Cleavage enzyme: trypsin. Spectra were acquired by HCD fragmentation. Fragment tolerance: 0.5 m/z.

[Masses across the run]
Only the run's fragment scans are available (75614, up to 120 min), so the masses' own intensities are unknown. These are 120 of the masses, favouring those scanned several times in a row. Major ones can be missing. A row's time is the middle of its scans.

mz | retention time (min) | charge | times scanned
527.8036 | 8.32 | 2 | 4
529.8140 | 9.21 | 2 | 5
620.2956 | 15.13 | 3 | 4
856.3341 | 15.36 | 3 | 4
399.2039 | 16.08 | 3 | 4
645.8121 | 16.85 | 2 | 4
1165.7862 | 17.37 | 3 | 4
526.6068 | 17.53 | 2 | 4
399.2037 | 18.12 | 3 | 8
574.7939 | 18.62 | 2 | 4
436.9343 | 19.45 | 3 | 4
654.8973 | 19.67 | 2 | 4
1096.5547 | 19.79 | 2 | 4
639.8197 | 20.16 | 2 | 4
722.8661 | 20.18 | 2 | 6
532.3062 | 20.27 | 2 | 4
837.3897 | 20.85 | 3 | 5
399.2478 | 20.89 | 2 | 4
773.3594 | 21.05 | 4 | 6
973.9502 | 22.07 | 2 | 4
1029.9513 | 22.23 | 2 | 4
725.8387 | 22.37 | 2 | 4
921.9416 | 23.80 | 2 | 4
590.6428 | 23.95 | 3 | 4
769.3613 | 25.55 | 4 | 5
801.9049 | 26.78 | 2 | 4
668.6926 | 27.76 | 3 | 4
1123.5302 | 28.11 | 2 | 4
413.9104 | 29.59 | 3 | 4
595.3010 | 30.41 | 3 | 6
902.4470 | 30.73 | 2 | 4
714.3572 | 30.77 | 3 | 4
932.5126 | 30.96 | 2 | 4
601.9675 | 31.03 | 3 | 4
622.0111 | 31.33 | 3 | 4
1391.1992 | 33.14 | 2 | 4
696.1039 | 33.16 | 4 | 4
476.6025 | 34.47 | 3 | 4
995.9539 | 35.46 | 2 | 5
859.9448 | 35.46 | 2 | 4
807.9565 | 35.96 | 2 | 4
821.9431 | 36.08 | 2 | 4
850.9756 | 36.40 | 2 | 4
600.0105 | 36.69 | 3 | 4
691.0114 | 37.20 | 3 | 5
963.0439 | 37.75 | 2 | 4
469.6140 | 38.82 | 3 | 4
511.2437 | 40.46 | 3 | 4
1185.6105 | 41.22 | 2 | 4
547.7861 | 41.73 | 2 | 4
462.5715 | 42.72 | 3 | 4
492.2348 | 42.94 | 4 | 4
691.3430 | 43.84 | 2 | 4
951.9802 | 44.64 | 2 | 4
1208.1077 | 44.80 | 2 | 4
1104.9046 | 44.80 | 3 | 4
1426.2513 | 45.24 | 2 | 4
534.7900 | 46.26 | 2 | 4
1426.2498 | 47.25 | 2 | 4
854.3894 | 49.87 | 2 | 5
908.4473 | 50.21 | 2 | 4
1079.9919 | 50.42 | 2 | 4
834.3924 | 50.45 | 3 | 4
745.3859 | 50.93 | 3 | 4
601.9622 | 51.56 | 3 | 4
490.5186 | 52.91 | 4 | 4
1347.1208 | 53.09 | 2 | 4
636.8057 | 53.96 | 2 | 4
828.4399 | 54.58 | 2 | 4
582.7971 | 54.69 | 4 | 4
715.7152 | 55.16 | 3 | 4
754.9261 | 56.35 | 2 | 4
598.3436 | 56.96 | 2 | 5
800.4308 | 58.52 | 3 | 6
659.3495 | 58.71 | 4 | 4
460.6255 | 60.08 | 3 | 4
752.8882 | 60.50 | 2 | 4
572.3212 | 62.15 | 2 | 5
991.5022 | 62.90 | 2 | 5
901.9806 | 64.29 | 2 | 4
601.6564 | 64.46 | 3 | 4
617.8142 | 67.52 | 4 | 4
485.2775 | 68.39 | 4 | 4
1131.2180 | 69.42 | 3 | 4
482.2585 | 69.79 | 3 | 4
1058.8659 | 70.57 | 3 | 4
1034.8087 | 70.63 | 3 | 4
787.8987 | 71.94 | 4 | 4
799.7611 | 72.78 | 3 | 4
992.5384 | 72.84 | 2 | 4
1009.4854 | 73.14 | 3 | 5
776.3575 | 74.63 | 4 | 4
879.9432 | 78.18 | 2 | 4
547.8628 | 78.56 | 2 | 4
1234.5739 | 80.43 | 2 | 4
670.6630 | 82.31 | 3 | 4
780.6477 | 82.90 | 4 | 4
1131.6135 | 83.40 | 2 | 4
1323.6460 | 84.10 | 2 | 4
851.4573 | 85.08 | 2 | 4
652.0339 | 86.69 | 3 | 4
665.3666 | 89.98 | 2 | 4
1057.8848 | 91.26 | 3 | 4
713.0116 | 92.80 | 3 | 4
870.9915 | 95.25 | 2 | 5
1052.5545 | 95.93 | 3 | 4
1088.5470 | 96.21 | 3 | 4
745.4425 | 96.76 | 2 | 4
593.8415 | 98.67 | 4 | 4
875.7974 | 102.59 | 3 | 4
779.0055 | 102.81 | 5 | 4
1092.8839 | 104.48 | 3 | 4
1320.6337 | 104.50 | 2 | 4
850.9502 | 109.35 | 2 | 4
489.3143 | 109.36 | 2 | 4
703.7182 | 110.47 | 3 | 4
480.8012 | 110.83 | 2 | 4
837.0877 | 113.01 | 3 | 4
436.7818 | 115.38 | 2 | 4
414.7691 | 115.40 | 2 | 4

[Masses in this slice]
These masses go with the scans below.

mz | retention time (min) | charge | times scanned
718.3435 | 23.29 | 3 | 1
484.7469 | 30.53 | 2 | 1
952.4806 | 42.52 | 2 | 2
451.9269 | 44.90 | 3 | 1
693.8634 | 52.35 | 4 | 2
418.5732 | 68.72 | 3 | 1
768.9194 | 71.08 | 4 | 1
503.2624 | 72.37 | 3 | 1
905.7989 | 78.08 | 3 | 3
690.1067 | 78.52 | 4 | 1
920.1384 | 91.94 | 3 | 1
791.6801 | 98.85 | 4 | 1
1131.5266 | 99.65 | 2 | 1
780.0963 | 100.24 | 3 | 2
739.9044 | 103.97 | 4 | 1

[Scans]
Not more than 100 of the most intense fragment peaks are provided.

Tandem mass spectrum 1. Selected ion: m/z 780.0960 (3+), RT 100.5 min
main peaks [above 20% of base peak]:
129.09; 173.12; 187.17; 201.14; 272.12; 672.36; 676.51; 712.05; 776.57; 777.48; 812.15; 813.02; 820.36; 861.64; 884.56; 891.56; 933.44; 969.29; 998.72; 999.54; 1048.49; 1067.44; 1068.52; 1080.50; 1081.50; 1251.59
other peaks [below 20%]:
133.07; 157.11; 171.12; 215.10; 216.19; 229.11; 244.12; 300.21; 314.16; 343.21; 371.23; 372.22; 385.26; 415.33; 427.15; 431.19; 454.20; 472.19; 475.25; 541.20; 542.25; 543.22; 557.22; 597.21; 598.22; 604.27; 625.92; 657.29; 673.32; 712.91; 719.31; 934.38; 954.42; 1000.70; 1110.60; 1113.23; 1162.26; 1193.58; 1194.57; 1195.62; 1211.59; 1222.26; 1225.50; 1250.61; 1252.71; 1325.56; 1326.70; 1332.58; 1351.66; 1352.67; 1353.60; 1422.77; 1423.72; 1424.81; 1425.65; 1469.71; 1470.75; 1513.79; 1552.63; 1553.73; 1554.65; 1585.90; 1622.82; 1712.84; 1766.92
Marked peaks: {"y3++": 201.14, "y6++": 371.23, "y11++": 657.29, "y17++": 998.72, "y19++": 1113.23, "b3": 343.21, "b11": 1225.50, "b16++": 891.56, "b17++": 969.29, "y1-H2O": 157.11, "y12-H2O": 1422.77, "y12-NH3": 1423.72, "y12-H2O++": 712.05, "b11-H2O++": 604.27, "y12-NH3 iso1": 1424.81}
Plausible peptides:
  LNDLEEALQQAKEDLARLLR (0.85)
  anything else (0.15)

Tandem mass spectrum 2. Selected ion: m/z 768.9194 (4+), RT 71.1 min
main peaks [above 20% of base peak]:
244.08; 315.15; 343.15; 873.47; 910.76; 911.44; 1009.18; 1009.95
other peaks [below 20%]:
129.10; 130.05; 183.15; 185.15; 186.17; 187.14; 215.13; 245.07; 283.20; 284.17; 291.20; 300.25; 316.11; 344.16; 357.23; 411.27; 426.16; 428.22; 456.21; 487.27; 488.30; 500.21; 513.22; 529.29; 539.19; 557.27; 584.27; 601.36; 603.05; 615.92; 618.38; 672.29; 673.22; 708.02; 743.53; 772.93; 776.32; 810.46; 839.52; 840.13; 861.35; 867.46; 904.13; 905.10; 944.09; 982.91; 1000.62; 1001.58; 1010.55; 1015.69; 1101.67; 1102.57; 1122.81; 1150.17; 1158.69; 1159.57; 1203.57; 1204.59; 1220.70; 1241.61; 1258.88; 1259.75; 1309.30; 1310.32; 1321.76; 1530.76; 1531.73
Marked peaks: {"y3": 291.20, "y5": 487.27, "y8": 776.32, "y14++": 708.02, "y15++": 743.53, "y18++": 904.13, "y20++": 1009.18, "y20+++": 673.22, "y22++": 1101.67, "y23++": 1158.69, "y23+++": 772.93, "y24+++": 810.46, "y25+++": 839.52, "y26+++": 873.47, "y27+++": 910.76, "y28+++": 944.09, "b2": 129.10, "b3": 244.08, "b4": 343.15, "b5": 456.21, "b6": 557.27, "y6-NH3": 601.36, "a4": 315.15, "a5": 428.22, "y26-H2O+++ or y26-NH3+++": 867.46, "y5 iso1": 488.30}
Plausible peptides:
  AGDVITSLNGKPISSFAALRAQVGTMPVGSK (0.99)

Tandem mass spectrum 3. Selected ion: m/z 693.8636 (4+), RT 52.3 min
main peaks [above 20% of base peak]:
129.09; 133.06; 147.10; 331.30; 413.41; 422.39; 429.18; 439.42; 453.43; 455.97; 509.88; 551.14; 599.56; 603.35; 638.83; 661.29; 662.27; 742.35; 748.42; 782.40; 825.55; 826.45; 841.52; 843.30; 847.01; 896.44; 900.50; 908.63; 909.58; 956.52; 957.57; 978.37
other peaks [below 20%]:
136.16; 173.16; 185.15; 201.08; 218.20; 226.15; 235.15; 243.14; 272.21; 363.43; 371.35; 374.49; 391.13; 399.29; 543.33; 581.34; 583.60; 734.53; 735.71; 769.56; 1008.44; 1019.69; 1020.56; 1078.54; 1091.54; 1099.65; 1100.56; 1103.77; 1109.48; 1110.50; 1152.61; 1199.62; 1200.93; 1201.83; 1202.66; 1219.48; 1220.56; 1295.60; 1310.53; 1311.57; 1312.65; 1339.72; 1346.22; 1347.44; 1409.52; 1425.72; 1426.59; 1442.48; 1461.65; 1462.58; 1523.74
Marked peaks: {"y1": 147.10, "y2": 218.20, "y3": 331.30, "y6": 603.35, "y9": 978.37, "y10": 1091.54, "y11": 1219.48, "y13": 1461.65, "y16++": 908.63, "b3": 399.29, "b6": 742.35, "b7": 843.30, "b7++": 422.39, "b8": 956.52, "b11": 1311.57, "b12": 1425.72, "b14++": 841.52, "y1-H2O": 129.09, "y2-NH3": 201.08, "y11 iso1": 1220.56, "b11 iso1": 1312.65, "y13 iso1": 1462.58}
Plausible peptides:
  LRETQNTLNQLNKQIDEMNASIAK (0.98)

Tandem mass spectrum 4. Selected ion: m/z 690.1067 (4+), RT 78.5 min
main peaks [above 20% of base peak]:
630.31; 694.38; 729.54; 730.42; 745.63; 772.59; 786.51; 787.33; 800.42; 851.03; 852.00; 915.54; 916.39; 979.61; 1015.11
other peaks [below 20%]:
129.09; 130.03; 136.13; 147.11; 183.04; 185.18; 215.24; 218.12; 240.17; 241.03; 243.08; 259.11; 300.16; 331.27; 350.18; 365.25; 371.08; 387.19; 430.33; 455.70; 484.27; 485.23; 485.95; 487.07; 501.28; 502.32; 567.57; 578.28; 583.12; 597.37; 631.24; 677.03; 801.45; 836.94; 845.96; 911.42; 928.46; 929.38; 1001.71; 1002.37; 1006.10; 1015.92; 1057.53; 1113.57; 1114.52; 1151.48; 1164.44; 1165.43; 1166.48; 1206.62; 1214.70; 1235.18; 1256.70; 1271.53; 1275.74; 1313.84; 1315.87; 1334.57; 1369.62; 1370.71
Marked peaks: none made
Plausible peptides: no reliable match

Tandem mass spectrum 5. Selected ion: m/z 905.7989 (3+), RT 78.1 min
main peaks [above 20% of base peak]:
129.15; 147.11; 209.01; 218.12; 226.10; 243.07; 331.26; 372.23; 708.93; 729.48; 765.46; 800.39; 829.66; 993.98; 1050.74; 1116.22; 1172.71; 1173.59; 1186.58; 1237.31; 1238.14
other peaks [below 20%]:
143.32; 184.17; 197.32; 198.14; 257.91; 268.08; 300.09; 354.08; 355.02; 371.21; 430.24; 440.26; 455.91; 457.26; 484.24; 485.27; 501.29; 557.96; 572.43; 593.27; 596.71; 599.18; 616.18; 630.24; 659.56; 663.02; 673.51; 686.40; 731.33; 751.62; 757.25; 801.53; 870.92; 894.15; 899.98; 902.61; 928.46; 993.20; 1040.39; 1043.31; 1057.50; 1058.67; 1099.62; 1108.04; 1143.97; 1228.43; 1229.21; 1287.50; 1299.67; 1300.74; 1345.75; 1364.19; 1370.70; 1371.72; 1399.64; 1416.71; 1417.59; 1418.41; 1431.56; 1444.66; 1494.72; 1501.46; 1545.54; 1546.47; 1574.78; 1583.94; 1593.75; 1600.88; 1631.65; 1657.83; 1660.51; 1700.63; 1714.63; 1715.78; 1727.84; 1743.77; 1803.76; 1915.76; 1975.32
Marked peaks: {"y1": 147.11, "y2": 218.12, "y3": 331.26, "y4": 430.24, "y5": 501.29, "y6": 630.24, "y7": 729.48, "y8": 800.39, "y9": 928.46, "y10": 1057.50, "y11": 1186.58, "y12": 1299.67, "y13": 1370.70, "y15": 1583.94, "y16++": 870.92, "y18++": 993.20, "y19++": 1050.74, "y20++": 1116.22, "y21++": 1172.71, "y22++": 1237.31, "b3": 372.23, "b4": 485.27, "b5": 616.18, "b6": 731.33, "b11": 1345.75, "b11++": 673.51, "b12": 1416.71, "b12++": 708.93, "b13++": 765.46, "b15+++": 596.71, "b16": 1915.76, "b17++": 993.98, "b18++": 1043.31, "b19++": 1108.04, "b20++": 1143.97, "y1-H2O": 129.15, "y5-NH3": 484.24, "b2-NH3": 226.10, "b3-H2O": 354.08, "b3-NH3": 355.02, "b5-NH3": 599.18, "b12-NH3": 1399.64, "a4": 457.26, "b2 or b4++": 243.07, "precursor-H2O+++": 899.98, "y8 iso1": 801.53, "y12 iso1": 1300.74, "y13 iso1": 1371.72, "b12 iso1": 1417.59}
Plausible peptides:
  NKELMDNMRNVALEEQAVEAVLAK (0.99)

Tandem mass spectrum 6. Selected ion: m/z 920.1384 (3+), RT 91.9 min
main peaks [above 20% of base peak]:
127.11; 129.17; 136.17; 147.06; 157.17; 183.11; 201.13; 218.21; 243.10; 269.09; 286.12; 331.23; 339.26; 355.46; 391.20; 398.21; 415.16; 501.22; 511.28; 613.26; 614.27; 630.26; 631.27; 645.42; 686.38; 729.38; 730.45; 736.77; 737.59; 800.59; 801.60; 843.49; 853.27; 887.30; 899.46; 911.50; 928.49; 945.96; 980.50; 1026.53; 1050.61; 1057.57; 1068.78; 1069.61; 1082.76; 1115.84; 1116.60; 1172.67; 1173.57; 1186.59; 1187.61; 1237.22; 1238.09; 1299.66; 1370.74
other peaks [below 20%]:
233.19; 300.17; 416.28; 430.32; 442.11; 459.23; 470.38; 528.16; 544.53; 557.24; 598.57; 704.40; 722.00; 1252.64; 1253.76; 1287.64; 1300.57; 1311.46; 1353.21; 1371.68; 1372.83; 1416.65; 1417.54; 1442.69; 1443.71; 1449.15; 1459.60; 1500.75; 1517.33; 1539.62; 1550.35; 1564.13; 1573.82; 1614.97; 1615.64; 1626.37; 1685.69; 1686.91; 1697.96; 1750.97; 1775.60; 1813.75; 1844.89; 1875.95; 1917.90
Compared with scan 5, this peptide measures about 43.02 Da heavier. Shared peaks include scan 5's y10, y11, y12, y13, y19++, y20++, y21++ and y22++. Shifted by that mass: that scan's b3 to 415.16, b4 to 528.16, b12 to 1459.60.
Marked peaks: {"y1": 147.06, "y2": 218.21, "y3": 331.23, "y4": 430.32, "y5": 501.22, "y6": 630.26, "y7": 729.38, "y8": 800.59, "y9": 928.49, "y10": 1057.57, "y11": 1186.59, "y12": 1299.66, "y13": 1370.74, "y13++": 686.38, "y19++": 1050.61, "y20++": 1115.84, "y21++": 1172.67, "y22++": 1237.22, "b2": 286.12, "b3": 415.16, "b4": 528.16, "b10++": 645.42, "b12": 1459.60, "y2-NH3": 201.13, "y9-NH3": 911.50, "b2-NH3": 269.09, "b4-NH3": 511.28, "b15-NH3": 1813.75, "b3 iso1": 416.28, "y8 iso1": 801.60, "y11 iso1": 1187.61, "y12 iso1": 1300.57, "y13 iso1": 1371.68}
Plausible peptides:
  NK(+43.01)ELMDNMRNVALEEQAVEAVLAK (0.90)

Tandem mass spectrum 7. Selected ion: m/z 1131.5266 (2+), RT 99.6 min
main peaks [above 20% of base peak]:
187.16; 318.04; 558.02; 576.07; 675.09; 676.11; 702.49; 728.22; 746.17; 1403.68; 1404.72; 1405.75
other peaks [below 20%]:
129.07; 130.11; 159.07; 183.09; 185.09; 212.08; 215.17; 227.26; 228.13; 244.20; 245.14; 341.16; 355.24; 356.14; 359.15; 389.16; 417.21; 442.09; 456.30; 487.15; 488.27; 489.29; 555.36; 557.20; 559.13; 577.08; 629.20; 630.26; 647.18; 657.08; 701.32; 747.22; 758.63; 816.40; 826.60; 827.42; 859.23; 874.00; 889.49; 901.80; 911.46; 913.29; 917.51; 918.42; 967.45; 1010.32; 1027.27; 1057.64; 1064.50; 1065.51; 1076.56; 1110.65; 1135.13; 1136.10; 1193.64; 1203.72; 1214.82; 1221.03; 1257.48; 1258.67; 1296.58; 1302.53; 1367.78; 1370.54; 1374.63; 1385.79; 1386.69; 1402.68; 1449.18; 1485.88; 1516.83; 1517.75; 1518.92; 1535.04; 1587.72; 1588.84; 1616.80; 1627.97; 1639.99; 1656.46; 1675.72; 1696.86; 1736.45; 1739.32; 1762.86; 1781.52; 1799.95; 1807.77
Marked peaks: none made
Plausible peptides: no peptide assigned

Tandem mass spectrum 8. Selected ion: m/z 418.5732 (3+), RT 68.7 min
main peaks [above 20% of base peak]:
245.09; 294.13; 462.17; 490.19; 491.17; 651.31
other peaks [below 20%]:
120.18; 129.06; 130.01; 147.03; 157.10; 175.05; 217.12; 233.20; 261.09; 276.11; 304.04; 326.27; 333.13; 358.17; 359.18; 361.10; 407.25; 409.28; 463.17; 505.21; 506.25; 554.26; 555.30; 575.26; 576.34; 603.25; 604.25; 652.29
Marked peaks: {"y1": 147.03, "y2": 294.13, "y3": 407.25, "y4": 554.26, "y5": 651.31, "y5++": 326.27, "b2": 304.04, "b3": 361.10, "b4": 490.19, "b5": 603.25, "a3": 333.13, "a4": 462.17, "a1 or y1-H2O": 129.06, "b4 iso1": 491.17, "y4 iso1": 555.30, "b5 iso1": 604.25, "y5 iso1": 652.29}
Plausible peptides:
  RFGELPFLFK (0.99)

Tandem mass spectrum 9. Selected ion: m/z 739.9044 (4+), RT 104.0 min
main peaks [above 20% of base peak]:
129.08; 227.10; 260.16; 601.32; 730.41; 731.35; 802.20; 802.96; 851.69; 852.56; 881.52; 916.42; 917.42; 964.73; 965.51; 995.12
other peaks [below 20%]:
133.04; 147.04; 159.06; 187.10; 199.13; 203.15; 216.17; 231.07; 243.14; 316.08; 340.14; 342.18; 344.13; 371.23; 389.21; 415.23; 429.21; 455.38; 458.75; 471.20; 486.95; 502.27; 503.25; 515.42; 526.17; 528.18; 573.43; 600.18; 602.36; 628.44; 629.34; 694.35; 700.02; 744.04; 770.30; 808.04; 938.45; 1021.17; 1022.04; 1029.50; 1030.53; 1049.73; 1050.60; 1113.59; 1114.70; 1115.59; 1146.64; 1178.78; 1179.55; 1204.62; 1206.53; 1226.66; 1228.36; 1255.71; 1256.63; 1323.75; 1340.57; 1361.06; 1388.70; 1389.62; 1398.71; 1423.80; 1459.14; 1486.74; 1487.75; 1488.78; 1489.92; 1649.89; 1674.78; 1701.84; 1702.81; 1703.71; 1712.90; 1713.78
Marked peaks: {"y1": 147.04, "y2": 260.16, "y3": 389.21, "y4": 502.27, "y5": 601.32, "y6": 730.41, "y8": 916.42, "y8++": 458.75, "y9": 1029.50, "y9++": 515.42, "y11": 1255.71, "y11++": 628.44, "b2": 216.17, "b10": 1204.62, "b13++": 802.20, "b14": 1701.84, "b14++": 851.69, "b16++": 964.73, "b17++": 1021.17, "b18++": 1049.73, "b18+++": 700.02, "b20++": 1178.78, "b21++": 1228.36, "y1-H2O": 129.08, "y2-NH3": 243.14, "y3-H2O": 371.23, "b2-NH3": 199.13, "y5 iso1": 602.36, "y9 iso1": 1030.53, "y11 iso1": 1256.63}
Plausible peptides:
  SKPEM(+15.99)LIELFRIEVPEIGEEVIEIK (0.99)

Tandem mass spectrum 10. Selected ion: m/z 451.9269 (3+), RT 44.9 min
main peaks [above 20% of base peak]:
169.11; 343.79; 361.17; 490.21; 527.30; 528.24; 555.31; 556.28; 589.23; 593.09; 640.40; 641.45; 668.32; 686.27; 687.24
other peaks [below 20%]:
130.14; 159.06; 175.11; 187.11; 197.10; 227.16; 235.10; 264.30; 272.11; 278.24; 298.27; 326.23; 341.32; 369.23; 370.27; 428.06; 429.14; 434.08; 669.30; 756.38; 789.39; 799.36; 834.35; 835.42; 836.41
Marked peaks: {"y1": 175.11, "y3": 361.17, "y4": 490.21, "y5": 589.23, "y6": 686.27, "y6++": 343.79, "y7": 799.36, "b3": 369.23, "b4": 555.31, "b4++": 278.24, "b5": 668.32, "a3": 341.32, "a4": 527.30, "Imm-W": 159.06, "b3 iso1": 370.27, "b4 iso1": 556.28, "b5 iso1": 669.30, "y6 iso1": 687.24}
Plausible peptides:
  RVLWIPVEGER (0.99)

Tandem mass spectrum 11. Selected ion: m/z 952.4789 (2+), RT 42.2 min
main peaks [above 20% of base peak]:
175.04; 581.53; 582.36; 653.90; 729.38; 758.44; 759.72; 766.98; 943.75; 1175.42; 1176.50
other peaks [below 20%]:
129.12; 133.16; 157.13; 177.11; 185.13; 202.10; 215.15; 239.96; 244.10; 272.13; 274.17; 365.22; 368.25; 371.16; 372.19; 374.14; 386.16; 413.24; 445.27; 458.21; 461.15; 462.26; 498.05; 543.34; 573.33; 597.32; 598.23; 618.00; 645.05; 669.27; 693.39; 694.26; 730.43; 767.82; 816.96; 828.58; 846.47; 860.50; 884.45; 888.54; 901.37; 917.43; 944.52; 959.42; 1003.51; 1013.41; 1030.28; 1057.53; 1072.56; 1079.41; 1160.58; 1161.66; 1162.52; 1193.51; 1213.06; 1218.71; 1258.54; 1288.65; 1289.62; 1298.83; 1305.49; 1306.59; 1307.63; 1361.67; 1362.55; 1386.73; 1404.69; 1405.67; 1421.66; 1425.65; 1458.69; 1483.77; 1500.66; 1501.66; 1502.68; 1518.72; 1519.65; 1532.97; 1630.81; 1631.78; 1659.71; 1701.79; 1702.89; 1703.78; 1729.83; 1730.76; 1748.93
Marked peaks: {"y1": 175.04, "y2": 274.17, "y4": 543.34, "y6": 729.38, "y8": 901.37, "y10": 1193.51, "y10++": 597.32, "y11": 1306.59, "y11++": 653.90, "y12": 1421.66, "y13": 1518.72, "y13++": 759.72, "y14++": 816.96, "y15++": 860.50, "y16++": 917.43, "b2": 185.13, "b3": 272.13, "b4": 386.16, "b6": 598.23, "b9": 1003.51, "b11": 1175.42, "b13": 1361.67, "b15": 1630.81, "b16": 1729.83, "y3-NH3": 413.24, "y8-NH3": 884.45, "y9-NH3": 1013.41, "y10-NH3": 1176.50, "y11-H2O": 1288.65, "y11-NH3": 1289.62, "y12-NH3": 1404.69, "y13-H2O": 1500.66, "y13-NH3": 1501.66, "b4-H2O": 368.25, "b7-H2O": 693.39, "b7-NH3": 694.26, "a3": 244.10, "a8": 846.47, "a2 or y1-H2O": 157.13, "precursor-H2O++": 943.75, "y6 iso1": 730.43, "y11 iso1": 1307.63, "b13 iso1": 1362.55, "y12-NH3 iso1": 1405.67, "y13-NH3 iso1": 1502.68, "y13 iso1": 1519.65, "b15 iso1": 1631.78, "b16 iso1": 1730.76}
Plausible peptides:
  ALSNPDLYEGDGELRVR (0.99)

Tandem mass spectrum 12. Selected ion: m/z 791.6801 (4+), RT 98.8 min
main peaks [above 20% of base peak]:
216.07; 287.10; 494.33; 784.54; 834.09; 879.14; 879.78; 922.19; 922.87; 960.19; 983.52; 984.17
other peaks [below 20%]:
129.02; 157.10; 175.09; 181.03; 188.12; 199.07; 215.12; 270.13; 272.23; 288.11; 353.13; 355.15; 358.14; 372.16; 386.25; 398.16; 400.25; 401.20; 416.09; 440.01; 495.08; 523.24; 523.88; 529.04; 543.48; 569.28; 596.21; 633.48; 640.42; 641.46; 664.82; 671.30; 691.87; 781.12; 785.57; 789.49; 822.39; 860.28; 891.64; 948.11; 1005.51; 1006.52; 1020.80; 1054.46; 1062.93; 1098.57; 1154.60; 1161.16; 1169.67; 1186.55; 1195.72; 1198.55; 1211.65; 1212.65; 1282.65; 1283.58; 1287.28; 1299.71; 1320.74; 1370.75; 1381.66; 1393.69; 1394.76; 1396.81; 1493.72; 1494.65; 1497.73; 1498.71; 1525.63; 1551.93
Marked peaks: {"y1": 175.09, "y4": 543.48, "y4++": 272.23, "y6++": 386.25, "y8++": 494.33, "y14++": 784.54, "y15++": 834.09, "y16++": 891.64, "y17++": 948.11, "y18++": 1005.51, "y20++": 1098.57, "y22+++": 822.39, "y23+++": 860.28, "y24+++": 879.14, "y25+++": 922.19, "y26+++": 960.19, "y27+++": 983.52, "b2": 216.07, "b3": 287.10, "b4": 400.25, "b11": 1154.60, "b14": 1497.73, "y1-H2O": 157.10, "y5-H2O": 640.42, "y10-NH3": 1198.55, "y12-H2O": 1381.66, "b2-NH3": 199.07, "b3-NH3": 270.13, "b6-NH3": 569.28, "a2": 188.12, "a4": 372.16, "b4 iso1": 401.20}
Plausible peptides:
  SQAIEGLVK(+43.01)ANDIDVPAALIDSEIDVLRR (0.50)
  anything else (0.50)

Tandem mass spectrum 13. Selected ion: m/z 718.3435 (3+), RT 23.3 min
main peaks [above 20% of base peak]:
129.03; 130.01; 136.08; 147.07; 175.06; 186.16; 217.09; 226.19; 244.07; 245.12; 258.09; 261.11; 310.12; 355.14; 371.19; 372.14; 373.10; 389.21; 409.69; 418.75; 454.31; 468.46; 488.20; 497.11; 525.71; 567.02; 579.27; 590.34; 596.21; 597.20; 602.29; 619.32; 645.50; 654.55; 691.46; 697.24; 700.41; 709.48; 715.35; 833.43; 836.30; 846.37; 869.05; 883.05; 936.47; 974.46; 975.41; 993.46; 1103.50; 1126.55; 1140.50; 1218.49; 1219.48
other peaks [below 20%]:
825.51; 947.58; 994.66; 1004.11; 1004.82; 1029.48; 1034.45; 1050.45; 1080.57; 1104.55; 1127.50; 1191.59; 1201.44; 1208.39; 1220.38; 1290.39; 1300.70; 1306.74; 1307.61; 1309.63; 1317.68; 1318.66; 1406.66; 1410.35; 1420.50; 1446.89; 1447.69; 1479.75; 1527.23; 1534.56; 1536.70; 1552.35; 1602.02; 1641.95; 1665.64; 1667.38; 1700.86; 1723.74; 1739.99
Marked peaks: {"y1": 147.07, "y2": 261.11, "y3": 389.21, "y4": 488.20, "y5": 602.29, "y6": 715.35, "y7": 846.37, "y8": 974.46, "y9": 1103.50, "y10": 1218.49, "y11": 1317.68, "b5": 579.27, "b7": 836.30, "b7++": 418.75, "b8++": 468.46, "b9": 1050.45, "b9++": 525.71, "b10++": 590.34, "b11": 1307.61, "b11++": 654.55, "b14": 1665.64, "b14++": 833.43, "b15++": 883.05, "b17++": 1004.11, "y1-H2O": 129.03, "y3-H2O": 371.19, "y11-NH3": 1300.70, "b12-H2O": 1420.50, "a2": 186.16, "y8 iso1": 975.41, "y9 iso1": 1104.55, "y10 iso1": 1219.48}
Plausible peptides:
  GRM(+15.99)SMKEVDEQMLNVQNK (0.55)
  GRMSM(+15.99)KEVDEQMLNVQNK (0.45)
Same sequence; the site is what is uncertain.

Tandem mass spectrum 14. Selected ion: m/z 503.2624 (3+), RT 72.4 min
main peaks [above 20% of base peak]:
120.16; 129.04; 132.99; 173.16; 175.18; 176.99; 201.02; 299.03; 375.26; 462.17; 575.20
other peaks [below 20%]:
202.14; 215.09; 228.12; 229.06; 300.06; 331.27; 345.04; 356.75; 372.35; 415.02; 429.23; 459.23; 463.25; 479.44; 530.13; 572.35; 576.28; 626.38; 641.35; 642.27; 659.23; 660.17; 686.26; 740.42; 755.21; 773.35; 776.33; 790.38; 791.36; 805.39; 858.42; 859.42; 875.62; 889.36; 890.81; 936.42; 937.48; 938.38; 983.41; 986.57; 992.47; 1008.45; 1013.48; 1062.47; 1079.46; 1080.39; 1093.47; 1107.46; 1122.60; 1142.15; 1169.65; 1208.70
Marked peaks: {"y1": 175.18, "y3": 375.26, "y4": 462.17, "y5": 575.20, "y7": 790.38, "y8": 937.48, "y9": 1008.45, "y10": 1079.46, "y11": 1208.70, "b2": 201.02, "b4": 429.23, "b4++": 215.09, "b8": 805.39, "y6-NH3": 686.26, "y7-NH3": 773.35, "y10-NH3": 1062.47, "a2": 173.16, "Imm-F": 120.16, "y4 iso1": 463.25, "y5 iso1": 576.28, "y7 iso1": 791.36, "y8 iso1": 938.38, "y10 iso1": 1080.39}
Plausible peptides:
  SLVEAAFSQLSAER (0.99)

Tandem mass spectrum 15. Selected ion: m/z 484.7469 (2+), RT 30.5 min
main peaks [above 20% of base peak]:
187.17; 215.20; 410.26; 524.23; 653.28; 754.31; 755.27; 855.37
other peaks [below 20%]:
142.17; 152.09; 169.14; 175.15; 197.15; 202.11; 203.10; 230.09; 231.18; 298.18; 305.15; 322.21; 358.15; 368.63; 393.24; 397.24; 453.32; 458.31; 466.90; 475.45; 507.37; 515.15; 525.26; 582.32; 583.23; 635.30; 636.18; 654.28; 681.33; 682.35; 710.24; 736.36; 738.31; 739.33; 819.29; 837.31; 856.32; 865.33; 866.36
Marked peaks: {"y1": 175.15, "y2": 322.21, "y3": 393.24, "y4": 524.23, "y5": 653.28, "y6": 754.31, "y7": 855.37, "b2": 215.20, "y2-NH3": 305.15, "y5-H2O": 635.30, "y6-H2O": 736.36, "y7-H2O": 837.31, "b2-H2O": 197.15, "b3-H2O": 298.18, "a2": 187.17, "y4 iso1": 525.26, "y5 iso1": 654.28, "y6 iso1": 755.27, "y7 iso1": 856.32}
Plausible peptides:
  LTTEMAFR (0.99)

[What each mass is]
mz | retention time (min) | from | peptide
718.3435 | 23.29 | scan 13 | GRM(+15.99)SMKEVDEQMLNVQNK (site uncertain)
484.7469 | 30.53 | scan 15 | LTTEMAFR
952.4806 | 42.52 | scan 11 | ALSNPDLYEGDGELRVR
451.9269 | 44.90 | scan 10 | RVLWIPVEGER
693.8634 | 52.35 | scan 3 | LRETQNTLNQLNKQIDEMNASIAK
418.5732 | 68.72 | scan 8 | RFGELPFLFK
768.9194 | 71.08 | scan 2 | AGDVITSLNGKPISSFAALRAQVGTMPVGSK
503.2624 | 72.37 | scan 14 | SLVEAAFSQLSAER
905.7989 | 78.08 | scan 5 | NKELMDNMRNVALEEQAVEAVLAK
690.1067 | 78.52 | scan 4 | unassigned
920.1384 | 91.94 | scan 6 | NK(+43.01)ELMDNMRNVALEEQAVEAVLAK
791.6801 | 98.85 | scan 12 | SQAIEGLVK(+43.01)ANDIDVPAALIDSEIDVLRR (only a guess)
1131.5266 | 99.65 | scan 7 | unassigned
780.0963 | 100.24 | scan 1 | LNDLEEALQQAKEDLARLLR
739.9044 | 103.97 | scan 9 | SKPEM(+15.99)LIELFRIEVPEIGEEVIEIK